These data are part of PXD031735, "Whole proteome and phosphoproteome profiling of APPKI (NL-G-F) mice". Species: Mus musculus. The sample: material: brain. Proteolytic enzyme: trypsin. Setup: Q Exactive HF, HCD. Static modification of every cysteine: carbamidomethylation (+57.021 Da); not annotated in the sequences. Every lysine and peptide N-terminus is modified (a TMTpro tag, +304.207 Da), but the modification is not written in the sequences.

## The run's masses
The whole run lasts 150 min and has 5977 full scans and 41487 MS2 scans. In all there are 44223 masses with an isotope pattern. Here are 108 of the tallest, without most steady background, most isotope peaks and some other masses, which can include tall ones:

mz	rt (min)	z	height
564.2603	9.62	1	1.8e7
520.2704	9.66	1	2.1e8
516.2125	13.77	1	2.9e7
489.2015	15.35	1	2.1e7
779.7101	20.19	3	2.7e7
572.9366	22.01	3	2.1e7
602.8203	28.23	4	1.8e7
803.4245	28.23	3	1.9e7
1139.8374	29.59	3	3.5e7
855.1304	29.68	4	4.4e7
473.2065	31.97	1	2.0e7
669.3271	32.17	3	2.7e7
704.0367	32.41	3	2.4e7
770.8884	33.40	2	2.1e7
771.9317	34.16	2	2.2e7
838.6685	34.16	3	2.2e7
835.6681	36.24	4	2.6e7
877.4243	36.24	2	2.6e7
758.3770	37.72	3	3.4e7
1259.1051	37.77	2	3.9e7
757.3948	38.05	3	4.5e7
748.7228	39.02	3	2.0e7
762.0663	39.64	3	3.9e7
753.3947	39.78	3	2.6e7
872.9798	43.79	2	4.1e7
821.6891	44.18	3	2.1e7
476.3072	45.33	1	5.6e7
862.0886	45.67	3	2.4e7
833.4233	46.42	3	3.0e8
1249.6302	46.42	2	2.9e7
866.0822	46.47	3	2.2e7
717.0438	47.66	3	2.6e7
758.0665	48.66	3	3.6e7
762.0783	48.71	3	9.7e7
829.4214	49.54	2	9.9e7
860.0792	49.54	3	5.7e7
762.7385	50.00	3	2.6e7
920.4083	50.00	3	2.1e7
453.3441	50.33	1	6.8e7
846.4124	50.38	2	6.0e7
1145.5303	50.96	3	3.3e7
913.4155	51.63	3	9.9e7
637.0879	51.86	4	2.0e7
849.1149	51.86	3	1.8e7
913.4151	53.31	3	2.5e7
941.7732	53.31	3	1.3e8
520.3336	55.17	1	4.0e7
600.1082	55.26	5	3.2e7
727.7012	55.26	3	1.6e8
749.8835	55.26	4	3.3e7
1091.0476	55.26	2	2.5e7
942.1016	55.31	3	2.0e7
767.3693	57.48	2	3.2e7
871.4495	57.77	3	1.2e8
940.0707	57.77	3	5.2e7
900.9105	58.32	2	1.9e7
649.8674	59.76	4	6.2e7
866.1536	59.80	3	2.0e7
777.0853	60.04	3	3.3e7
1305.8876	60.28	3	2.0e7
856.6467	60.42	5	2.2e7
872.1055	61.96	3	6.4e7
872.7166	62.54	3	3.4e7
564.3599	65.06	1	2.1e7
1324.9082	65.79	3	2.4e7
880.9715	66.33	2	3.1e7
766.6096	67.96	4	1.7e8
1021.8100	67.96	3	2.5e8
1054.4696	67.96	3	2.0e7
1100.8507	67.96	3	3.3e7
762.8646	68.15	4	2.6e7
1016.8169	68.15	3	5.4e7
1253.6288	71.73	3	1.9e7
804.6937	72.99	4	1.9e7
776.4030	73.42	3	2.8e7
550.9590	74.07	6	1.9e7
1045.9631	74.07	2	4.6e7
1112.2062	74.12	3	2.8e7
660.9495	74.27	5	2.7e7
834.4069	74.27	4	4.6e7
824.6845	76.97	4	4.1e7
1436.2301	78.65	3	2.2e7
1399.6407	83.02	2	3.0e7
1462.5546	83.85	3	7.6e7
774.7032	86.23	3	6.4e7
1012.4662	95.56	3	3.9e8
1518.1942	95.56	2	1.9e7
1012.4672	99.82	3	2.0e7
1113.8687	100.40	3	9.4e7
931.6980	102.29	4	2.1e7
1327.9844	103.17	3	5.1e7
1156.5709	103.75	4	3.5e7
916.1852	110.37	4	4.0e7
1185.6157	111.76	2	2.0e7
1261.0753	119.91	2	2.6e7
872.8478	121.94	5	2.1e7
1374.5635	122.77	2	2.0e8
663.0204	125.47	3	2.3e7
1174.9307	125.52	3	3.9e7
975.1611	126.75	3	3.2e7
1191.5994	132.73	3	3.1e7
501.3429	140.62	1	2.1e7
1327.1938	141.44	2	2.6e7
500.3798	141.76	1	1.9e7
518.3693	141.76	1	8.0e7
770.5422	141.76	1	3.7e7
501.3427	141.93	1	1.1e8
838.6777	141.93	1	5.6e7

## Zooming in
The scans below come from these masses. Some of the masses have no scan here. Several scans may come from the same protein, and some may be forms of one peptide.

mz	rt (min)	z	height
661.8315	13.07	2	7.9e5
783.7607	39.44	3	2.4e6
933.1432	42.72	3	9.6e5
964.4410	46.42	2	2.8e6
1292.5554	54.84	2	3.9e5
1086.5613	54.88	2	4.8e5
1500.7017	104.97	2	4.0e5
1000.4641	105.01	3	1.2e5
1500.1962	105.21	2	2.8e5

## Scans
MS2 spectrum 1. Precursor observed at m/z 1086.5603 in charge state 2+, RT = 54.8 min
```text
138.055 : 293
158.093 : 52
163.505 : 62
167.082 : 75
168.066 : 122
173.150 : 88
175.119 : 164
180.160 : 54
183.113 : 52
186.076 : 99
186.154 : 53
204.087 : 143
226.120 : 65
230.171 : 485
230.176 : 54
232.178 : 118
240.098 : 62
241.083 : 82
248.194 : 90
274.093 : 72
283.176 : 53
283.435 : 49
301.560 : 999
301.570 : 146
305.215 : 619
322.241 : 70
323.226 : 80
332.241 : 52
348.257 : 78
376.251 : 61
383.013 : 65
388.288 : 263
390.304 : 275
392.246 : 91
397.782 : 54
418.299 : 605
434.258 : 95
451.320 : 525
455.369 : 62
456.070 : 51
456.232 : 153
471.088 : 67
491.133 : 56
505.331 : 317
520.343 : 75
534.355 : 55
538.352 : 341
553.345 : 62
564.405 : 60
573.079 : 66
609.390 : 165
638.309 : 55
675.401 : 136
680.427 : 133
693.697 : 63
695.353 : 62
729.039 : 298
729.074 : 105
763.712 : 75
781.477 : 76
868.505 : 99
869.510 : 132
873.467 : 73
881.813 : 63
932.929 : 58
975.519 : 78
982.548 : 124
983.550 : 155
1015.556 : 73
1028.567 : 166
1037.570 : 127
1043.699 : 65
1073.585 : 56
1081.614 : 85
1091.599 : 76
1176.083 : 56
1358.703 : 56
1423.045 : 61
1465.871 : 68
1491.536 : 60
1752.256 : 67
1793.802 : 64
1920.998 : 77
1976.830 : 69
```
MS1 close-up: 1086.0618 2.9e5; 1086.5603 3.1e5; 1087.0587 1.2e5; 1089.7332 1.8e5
Peptide call: LSTS[Phospho]SETVNSTAASK isolated at M+1, 0.40 / LSTSS[Phospho]ETVNSTAASK isolated at M+1, 0.25 / LST[Phospho]SSETVNSTAASK isolated at M+1, 0.20 / LSTSSET[Phospho]VNSTAASK isolated at M+1, 0.05
Localization is not certain.
Protein: Neuronal tyrosine-phosphorylated phosphoinositide-3-kinase adapter 2 (Nyap2, Q8BM65)
Assigned peaks for the leading candidate: {"305.215": "intact tag", "390.304": "a1", "418.299": "b1", "451.320": "y1", "505.331": "b2", "520.343": "y2-H2O", "538.352": "y2", "609.390": "y3", "675.401": "b4-H3PO4", "680.427": "y4", "781.477": "y5", "868.505": "y6", "869.510": "y6 13C", "982.548": "y7", "983.550": "y7 13C", "1081.614": "y8", "1091.599": "b8-H3PO4"}

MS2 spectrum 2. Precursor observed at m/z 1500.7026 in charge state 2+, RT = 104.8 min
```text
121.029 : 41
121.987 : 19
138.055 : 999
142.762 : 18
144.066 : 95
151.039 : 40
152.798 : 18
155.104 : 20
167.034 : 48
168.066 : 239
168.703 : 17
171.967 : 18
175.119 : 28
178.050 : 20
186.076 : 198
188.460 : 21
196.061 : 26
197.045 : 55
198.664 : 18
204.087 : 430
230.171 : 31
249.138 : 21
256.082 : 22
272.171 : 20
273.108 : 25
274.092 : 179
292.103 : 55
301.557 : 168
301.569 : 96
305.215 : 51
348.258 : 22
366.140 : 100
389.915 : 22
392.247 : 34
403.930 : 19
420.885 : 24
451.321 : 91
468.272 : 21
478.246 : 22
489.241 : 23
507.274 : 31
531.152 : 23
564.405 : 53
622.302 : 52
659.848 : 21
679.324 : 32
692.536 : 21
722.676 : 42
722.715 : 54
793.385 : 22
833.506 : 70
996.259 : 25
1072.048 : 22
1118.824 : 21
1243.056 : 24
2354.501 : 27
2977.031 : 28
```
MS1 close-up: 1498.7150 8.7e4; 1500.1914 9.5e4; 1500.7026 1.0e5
Peptide call: SDDGLSAASS[Phospho]PEPGTS[Phospho]ELPGDLK isolated at M+2, 0.25 / SDDGLSAASS[Phospho]PEPGT[Phospho]SELPGDLK isolated at M+2, 0.15 / SDDGLS[Phospho]AASSPEPGTS[Phospho]ELPGDLK isolated at M+2, 0.10 / SDDGLSAAS[Phospho]SPEPGTS[Phospho]ELPGDLK isolated at M+2, 0.05
Localization is not certain.
Protein: B-cell lymphoma/leukemia 11B (Bcl11b, Q99PV8), if the peptide is right
Assigned peaks for the leading candidate: {"305.215": "intact tag", "392.247": "b1", "451.321": "y1", "507.274": "b2", "564.405": "y2", "622.302": "b3", "679.324": "b4", "833.506": "y5"}

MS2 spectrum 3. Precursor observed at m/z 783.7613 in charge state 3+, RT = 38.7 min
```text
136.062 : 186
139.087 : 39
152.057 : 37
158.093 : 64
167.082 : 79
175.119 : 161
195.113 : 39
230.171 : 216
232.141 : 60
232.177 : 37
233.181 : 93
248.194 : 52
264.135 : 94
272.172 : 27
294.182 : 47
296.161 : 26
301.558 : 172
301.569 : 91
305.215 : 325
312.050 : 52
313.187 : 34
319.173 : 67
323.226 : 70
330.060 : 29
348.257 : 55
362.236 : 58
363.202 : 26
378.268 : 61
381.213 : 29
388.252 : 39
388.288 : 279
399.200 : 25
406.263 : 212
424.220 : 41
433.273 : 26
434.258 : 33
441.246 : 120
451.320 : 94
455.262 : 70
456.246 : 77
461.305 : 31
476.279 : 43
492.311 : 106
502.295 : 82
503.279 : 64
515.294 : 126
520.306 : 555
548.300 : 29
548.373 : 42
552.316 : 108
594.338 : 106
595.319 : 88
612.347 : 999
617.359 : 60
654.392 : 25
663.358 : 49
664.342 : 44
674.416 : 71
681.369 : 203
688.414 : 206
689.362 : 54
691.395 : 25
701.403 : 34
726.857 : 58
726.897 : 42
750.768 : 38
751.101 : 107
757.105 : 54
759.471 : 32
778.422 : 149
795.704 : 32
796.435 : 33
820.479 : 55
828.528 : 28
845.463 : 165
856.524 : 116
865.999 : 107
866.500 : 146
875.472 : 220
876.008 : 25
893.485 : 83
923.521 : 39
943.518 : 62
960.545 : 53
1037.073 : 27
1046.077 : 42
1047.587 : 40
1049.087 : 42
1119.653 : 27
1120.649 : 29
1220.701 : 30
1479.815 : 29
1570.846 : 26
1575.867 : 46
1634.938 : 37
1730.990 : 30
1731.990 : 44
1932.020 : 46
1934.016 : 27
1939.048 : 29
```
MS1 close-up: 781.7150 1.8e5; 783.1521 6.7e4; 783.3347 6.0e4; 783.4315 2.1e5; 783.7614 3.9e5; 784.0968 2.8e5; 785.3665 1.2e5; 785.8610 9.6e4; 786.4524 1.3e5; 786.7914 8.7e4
Peptide call: TNPPTQKPPS[Phospho]PPVSGR isolated at M+1, 0.99
Protein: Abl interactor 1 (Abi1, Q8CBW3)
Assigned peaks: {"158.093": "y1-NH3", "175.119": "y1", "195.113": "int(PP)", "232.141": "y2", "294.182": "int(PPV)", "296.161": "int(PPT)", "305.215": "intact tag", "319.173": "y3", "378.268": "a1", "381.213": "int(PPVS)", "406.263": "b1", "424.220": "int(PPTQ)", "492.311": "a2", "502.295": "b2-H2O", "503.279": "b2-NH3", "515.294": "y5", "520.306": "b2", "594.338": "y6-H2O", "595.319": "y6-NH3", "612.347": "y6", "617.359": "b3", "654.392": "y10-H3PO4++", "681.369": "y7-H3PO4", "688.414": "b7++", "750.768": "precursor-H3PO4+++", "751.101": "precursor-H3PO4+++ 13C", "759.471": "int(PTQK)", "778.422": "y8-H3PO4", "856.524": "int(PPTQK)", "865.999": "y14-H3PO4++", "866.500": "y14-H3PO4++ 13C", "875.472": "y9-H3PO4", "943.518": "b6", "1730.990": "y14-H3PO4", "1731.990": "y14-H3PO4 13C"}

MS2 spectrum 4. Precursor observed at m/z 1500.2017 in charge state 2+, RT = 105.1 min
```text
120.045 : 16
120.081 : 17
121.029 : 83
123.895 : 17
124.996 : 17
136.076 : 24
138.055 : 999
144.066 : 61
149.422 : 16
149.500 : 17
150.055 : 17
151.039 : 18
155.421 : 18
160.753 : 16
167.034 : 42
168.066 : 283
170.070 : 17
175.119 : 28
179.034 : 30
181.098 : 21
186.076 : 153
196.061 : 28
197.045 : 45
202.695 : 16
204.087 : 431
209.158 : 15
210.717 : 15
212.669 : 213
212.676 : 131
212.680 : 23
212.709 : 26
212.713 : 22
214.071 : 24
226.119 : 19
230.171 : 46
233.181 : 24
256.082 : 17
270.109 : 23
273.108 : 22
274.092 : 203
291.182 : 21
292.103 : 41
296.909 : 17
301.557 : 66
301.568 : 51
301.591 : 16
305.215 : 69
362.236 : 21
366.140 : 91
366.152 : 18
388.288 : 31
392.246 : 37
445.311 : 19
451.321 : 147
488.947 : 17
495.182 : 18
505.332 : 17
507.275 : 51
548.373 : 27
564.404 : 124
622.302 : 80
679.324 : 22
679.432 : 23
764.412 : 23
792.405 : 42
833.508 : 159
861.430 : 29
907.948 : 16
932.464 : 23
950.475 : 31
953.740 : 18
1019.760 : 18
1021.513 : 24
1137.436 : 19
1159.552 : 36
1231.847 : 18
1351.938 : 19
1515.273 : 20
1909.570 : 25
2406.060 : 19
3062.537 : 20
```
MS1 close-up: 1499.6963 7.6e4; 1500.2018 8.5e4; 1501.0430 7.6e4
Peptide call: SDDGLSAASS[Phospho]PEPGTS[Phospho]ELPGDLK isolated at M+1, 0.35 / SDDGLSAASS[Phospho]PEPGT[Phospho]SELPGDLK isolated at M+1, 0.20 / SDDGLSAAS[Phospho]SPEPGTS[Phospho]ELPGDLK isolated at M+1, 0.15 / SDDGLSAAS[Phospho]S[Phospho]PEPGTSELPGDLK isolated at M+1, 0.10
Localization is not certain.
Protein: B-cell lymphoma/leukemia 11B (Bcl11b, Q99PV8)
Assigned peaks for the leading candidate: {"305.215": "intact tag", "392.246": "b1", "451.321": "y1", "507.275": "b2", "564.404": "y2", "622.302": "b3", "679.324": "b4", "679.432": "y3", "764.412": "a5", "792.405": "b5", "833.508": "y5", "861.430": "b6-H2O", "932.464": "b7-H2O", "950.475": "b7", "1021.513": "b8"}

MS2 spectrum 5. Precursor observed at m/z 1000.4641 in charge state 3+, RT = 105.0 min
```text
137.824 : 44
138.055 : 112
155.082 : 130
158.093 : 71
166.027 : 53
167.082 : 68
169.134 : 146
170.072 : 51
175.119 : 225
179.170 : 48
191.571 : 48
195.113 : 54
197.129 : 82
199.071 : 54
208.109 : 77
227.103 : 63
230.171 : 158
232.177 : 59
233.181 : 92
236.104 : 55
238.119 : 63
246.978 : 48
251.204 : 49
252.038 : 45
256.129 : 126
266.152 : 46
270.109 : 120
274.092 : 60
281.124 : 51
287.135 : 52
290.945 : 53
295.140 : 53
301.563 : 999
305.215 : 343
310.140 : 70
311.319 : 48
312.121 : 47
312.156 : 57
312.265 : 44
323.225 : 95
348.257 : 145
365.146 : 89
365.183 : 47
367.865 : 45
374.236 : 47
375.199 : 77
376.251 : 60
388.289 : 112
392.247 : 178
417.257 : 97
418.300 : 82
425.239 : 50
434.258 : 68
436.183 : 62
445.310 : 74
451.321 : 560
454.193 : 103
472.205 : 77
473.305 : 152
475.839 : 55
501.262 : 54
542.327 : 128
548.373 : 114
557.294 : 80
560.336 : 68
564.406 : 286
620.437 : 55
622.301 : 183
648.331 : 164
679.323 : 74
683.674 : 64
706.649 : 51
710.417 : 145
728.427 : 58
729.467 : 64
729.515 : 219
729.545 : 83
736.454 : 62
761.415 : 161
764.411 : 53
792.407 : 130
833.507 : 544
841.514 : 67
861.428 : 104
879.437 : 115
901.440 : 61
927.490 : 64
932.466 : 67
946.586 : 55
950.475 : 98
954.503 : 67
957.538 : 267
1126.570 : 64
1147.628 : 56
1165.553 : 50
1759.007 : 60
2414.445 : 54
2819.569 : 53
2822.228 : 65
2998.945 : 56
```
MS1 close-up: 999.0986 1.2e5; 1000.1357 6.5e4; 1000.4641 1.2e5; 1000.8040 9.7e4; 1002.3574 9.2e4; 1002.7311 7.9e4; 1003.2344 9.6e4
Peptide call: SDDGLSAAS[Phospho]S[Phospho]PEPGTSELPGDLK isolated at M+1, 0.55 / SDDGLSAASS[Phospho]PEPGTS[Phospho]ELPGDLK isolated at M+1, 0.15 / SDDGLSAASS[Phospho]PEPGT[Phospho]SELPGDLK isolated at M+1, 0.15 / SDDGLSAAS[Phospho]SPEPGTS[Phospho]ELPGDLK isolated at M+1, 0.05
Localization is not certain.
Protein: B-cell lymphoma/leukemia 11B (Bcl11b, Q99PV8)
Assigned peaks for the leading candidate: {"238.119": "int(PGT-H2O)", "256.129": "int(PGT)", "270.109": "int(PGD)", "305.215": "intact tag", "392.247": "b1", "417.257": "y5++", "451.321": "y1", "472.205": "int(PGTSE)", "564.406": "y2", "622.301": "b3", "679.323": "b4", "736.454": "y4", "764.411": "a5", "792.407": "b5", "833.507": "y5", "861.428": "b6-H2O", "879.437": "b6", "932.466": "b7-H2O", "946.586": "y6", "950.475": "b7"}

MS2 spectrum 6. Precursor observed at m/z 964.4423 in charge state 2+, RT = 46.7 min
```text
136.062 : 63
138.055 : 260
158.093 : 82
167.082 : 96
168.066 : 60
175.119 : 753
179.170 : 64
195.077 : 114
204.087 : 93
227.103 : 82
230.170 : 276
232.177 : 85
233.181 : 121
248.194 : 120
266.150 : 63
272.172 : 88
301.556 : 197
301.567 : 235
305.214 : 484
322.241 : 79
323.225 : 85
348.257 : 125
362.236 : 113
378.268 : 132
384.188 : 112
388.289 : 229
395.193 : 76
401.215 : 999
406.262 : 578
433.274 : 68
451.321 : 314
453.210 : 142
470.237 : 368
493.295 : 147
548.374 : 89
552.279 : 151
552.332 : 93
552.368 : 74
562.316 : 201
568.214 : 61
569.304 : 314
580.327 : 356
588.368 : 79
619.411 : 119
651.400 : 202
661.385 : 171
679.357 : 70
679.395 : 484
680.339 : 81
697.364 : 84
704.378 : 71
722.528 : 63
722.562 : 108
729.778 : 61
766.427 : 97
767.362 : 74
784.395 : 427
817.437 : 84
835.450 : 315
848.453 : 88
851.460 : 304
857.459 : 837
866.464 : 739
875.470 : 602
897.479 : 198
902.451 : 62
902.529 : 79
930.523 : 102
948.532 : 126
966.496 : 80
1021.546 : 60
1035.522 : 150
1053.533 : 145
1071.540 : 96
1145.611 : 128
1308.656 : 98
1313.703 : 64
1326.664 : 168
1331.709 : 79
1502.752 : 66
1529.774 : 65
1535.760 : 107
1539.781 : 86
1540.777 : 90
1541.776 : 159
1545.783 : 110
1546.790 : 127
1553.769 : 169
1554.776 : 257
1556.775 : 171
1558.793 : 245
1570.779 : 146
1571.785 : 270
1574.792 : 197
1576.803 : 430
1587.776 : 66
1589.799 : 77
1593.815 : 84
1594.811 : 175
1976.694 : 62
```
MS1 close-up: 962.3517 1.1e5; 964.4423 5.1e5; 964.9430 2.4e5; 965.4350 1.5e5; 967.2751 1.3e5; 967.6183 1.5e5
Peptide call: TSSVSS[Phospho]ISQVS[Phospho]PER, 0.98
Protein: Phosphatidylinositol 4-kinase alpha (Pi4ka, E9Q3L2)
Assigned peaks: {"158.093": "y1-NH3", "175.119": "y1", "305.214": "intact tag", "378.268": "a1", "384.188": "y3-NH3", "401.215": "y3", "406.262": "b1", "470.237": "y4-H3PO4", "493.295": "b2", "552.332": "a3", "562.316": "b3-H2O", "568.214": "y4", "569.304": "y5-H3PO4", "580.327": "b3", "651.400": "a4", "661.385": "b4-H2O", "679.395": "b4", "697.364": "y6-H3PO4", "766.427": "b5", "784.395": "y7-H3PO4", "835.450": "b6-H3PO4", "897.479": "y8-H3PO4", "948.532": "b7-H3PO4"}

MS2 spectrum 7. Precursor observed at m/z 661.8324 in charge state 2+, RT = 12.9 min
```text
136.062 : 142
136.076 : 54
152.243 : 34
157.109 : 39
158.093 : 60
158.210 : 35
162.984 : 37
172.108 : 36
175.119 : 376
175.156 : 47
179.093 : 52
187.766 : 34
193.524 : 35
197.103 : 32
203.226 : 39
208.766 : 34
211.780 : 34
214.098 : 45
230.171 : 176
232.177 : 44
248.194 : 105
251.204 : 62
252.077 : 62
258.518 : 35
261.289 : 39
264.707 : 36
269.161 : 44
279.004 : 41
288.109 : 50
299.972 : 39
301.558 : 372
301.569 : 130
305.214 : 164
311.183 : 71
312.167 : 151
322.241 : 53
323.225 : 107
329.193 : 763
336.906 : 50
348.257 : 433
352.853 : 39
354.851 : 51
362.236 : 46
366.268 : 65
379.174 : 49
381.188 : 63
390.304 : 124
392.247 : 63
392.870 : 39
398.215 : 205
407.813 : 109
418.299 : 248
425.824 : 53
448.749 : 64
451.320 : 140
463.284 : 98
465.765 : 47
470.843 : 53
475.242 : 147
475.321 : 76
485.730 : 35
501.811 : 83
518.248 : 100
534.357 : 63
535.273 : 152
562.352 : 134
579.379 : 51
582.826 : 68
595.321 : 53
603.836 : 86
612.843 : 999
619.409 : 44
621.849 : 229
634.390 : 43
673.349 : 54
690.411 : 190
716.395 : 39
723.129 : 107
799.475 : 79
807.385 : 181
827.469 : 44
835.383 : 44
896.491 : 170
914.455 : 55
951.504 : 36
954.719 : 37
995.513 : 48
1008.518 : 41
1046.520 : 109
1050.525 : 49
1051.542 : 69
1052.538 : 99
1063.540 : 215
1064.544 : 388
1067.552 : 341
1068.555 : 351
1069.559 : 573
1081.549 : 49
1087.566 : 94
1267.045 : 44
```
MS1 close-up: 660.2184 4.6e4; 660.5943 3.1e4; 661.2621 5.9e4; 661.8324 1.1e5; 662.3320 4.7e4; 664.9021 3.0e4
Peptide call: LGSQHS[Phospho]PGR, 0.99
Protein: Abl interactor 1 (Abi1, Q8CBW3)
Assigned peaks: {"157.109": "y1-H2O", "158.093": "y1-NH3", "175.119": "y1", "305.214": "intact tag", "311.183": "y3-H2O", "312.167": "y3-NH3", "329.193": "y3", "390.304": "a1", "398.215": "y4-H3PO4", "418.299": "b1", "448.749": "b6-H3PO4++", "475.321": "b2", "534.357": "a3", "535.273": "y5-H3PO4", "562.352": "b3", "612.843": "precursor-H3PO4++", "690.411": "b4", "799.475": "a5", "807.385": "y8-H3PO4", "827.469": "b5", "896.491": "b6-H3PO4"}

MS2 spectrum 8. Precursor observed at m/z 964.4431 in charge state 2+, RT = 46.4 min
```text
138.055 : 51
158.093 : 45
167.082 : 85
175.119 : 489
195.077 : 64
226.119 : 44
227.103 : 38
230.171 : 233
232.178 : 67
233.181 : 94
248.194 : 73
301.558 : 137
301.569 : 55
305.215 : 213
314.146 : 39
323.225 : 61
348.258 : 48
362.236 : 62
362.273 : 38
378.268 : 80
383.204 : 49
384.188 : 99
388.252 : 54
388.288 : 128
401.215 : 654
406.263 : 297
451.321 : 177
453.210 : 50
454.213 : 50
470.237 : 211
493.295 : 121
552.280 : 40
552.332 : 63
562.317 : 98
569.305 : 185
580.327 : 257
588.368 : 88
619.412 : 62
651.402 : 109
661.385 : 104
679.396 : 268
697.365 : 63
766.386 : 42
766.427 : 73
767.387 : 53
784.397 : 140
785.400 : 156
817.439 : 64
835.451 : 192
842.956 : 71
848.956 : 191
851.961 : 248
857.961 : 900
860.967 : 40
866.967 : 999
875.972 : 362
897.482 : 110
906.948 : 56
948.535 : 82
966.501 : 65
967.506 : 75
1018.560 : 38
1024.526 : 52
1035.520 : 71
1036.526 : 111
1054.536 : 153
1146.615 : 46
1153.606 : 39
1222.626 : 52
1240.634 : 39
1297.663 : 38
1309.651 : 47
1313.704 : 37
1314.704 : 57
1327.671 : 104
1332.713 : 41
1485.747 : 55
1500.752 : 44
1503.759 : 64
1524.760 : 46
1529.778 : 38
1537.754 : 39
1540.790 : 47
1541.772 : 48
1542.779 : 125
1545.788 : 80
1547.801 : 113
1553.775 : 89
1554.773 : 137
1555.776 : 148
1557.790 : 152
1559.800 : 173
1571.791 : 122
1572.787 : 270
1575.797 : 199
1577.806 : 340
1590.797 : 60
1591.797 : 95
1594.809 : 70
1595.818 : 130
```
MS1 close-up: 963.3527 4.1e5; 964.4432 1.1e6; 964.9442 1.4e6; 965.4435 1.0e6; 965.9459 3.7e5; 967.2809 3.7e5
Same precursor as scan 6 and at about the same time. Recurring here: scan 6's b1, b2, b3, b4, b5, y1 and y3.
Peptide call: TSSVSS[Phospho]ISQVS[Phospho]PER, 0.98
Protein: Phosphatidylinositol 4-kinase alpha (Pi4ka, E9Q3L2)
Assigned peaks: {"158.093": "y1-NH3", "175.119": "y1", "305.215": "intact tag", "378.268": "a1", "383.204": "y3-H2O", "384.188": "y3-NH3", "401.215": "y3", "406.263": "b1", "470.237": "y4-H3PO4", "493.295": "b2", "552.332": "a3", "562.317": "b3-H2O", "569.305": "y5-H3PO4", "580.327": "b3", "651.402": "a4", "661.385": "b4-H2O", "679.396": "b4", "697.365": "y6-H3PO4", "766.427": "b5", "784.397": "y7-H3PO4", "835.451": "b6-H3PO4", "897.482": "y8-H3PO4", "948.535": "b7-H3PO4"}

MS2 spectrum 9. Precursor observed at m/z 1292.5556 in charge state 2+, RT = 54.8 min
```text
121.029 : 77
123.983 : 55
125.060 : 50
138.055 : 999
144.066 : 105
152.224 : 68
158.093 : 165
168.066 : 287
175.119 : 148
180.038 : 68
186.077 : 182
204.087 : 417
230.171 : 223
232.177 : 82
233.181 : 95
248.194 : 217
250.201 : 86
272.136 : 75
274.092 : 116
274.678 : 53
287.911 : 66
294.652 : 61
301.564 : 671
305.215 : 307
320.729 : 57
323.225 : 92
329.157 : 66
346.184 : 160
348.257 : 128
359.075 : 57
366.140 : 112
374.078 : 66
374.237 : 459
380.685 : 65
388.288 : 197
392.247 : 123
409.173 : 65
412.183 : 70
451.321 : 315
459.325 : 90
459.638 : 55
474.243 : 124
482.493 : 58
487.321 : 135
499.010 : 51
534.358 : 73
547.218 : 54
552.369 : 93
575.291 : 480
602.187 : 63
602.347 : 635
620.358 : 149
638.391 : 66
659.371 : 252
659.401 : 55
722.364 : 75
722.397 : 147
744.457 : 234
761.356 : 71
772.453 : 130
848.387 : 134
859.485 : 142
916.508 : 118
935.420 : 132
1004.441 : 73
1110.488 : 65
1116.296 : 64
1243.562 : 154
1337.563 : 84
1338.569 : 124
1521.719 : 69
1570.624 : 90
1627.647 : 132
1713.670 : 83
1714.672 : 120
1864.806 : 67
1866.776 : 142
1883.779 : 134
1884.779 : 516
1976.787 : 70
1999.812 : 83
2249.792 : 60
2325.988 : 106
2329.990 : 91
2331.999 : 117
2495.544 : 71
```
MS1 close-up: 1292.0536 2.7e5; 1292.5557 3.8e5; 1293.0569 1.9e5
Peptide call: S[Phospho]LDGLSGACGGGGSSSSGETGAGGGR isolated at M+2, 0.90
Protein: BLOC-1-related complex subunit 6 (Borcs6, Q9D6W8)
Assigned peaks: {"158.093": "y1-NH3", "175.119": "y1", "272.136": "y3-NH3", "305.215": "intact tag", "329.157": "y4-NH3", "346.184": "y4", "474.243": "y6", "487.321": "b2-H3PO4", "575.291": "y7", "602.347": "b3-H3PO4", "659.371": "b4-H3PO4", "761.356": "y9", "772.453": "b5-H3PO4", "848.387": "y10", "859.485": "b6-H3PO4", "916.508": "b7-H3PO4", "935.420": "y11", "1004.441": "y12-H2O", "1337.563": "y17", "1338.569": "y17 13C"}

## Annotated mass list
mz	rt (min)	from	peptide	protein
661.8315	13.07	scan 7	LGSQHS[Phospho]PGR	Abi1
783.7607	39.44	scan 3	TNPPTQKPPS[Phospho]PPVSGR isolated at M+1	Abi1
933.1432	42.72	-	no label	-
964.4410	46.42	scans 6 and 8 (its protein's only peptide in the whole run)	TSSVSS[Phospho]ISQVS[Phospho]PER	Pi4ka (rests on one peptide)
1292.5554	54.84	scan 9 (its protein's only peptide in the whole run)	S[Phospho]LDGLSGACGGGGSSSSGETGAGGGR isolated at M+2	Borcs6 (rests on one peptide)
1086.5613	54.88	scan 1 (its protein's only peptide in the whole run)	LSTS[Phospho]SETVNSTAASK isolated at M+1 (site uncertain)	Nyap2 (rests on one peptide)
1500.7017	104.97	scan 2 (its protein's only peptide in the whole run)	SDDGLSAASS[Phospho]PEPGTS[Phospho]ELPGDLK isolated at M+2 (only a guess)	Bcl11b, if the peptide is right (rests on one peptide)
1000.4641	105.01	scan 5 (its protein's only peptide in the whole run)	SDDGLSAAS[Phospho]S[Phospho]PEPGTSELPGDLK isolated at M+1 (site uncertain)	Bcl11b (rests on one peptide)
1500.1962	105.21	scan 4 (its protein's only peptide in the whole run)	SDDGLSAASS[Phospho]PEPGTS[Phospho]ELPGDLK isolated at M+1 (site uncertain)	Bcl11b (rests on one peptide)

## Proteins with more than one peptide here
- Scans 3 and 7: 2 peptides of Abl interactor 1 (Abi1, Q8CBW3). These scans cover residues 174-189 and 220-228 of its 481 residues.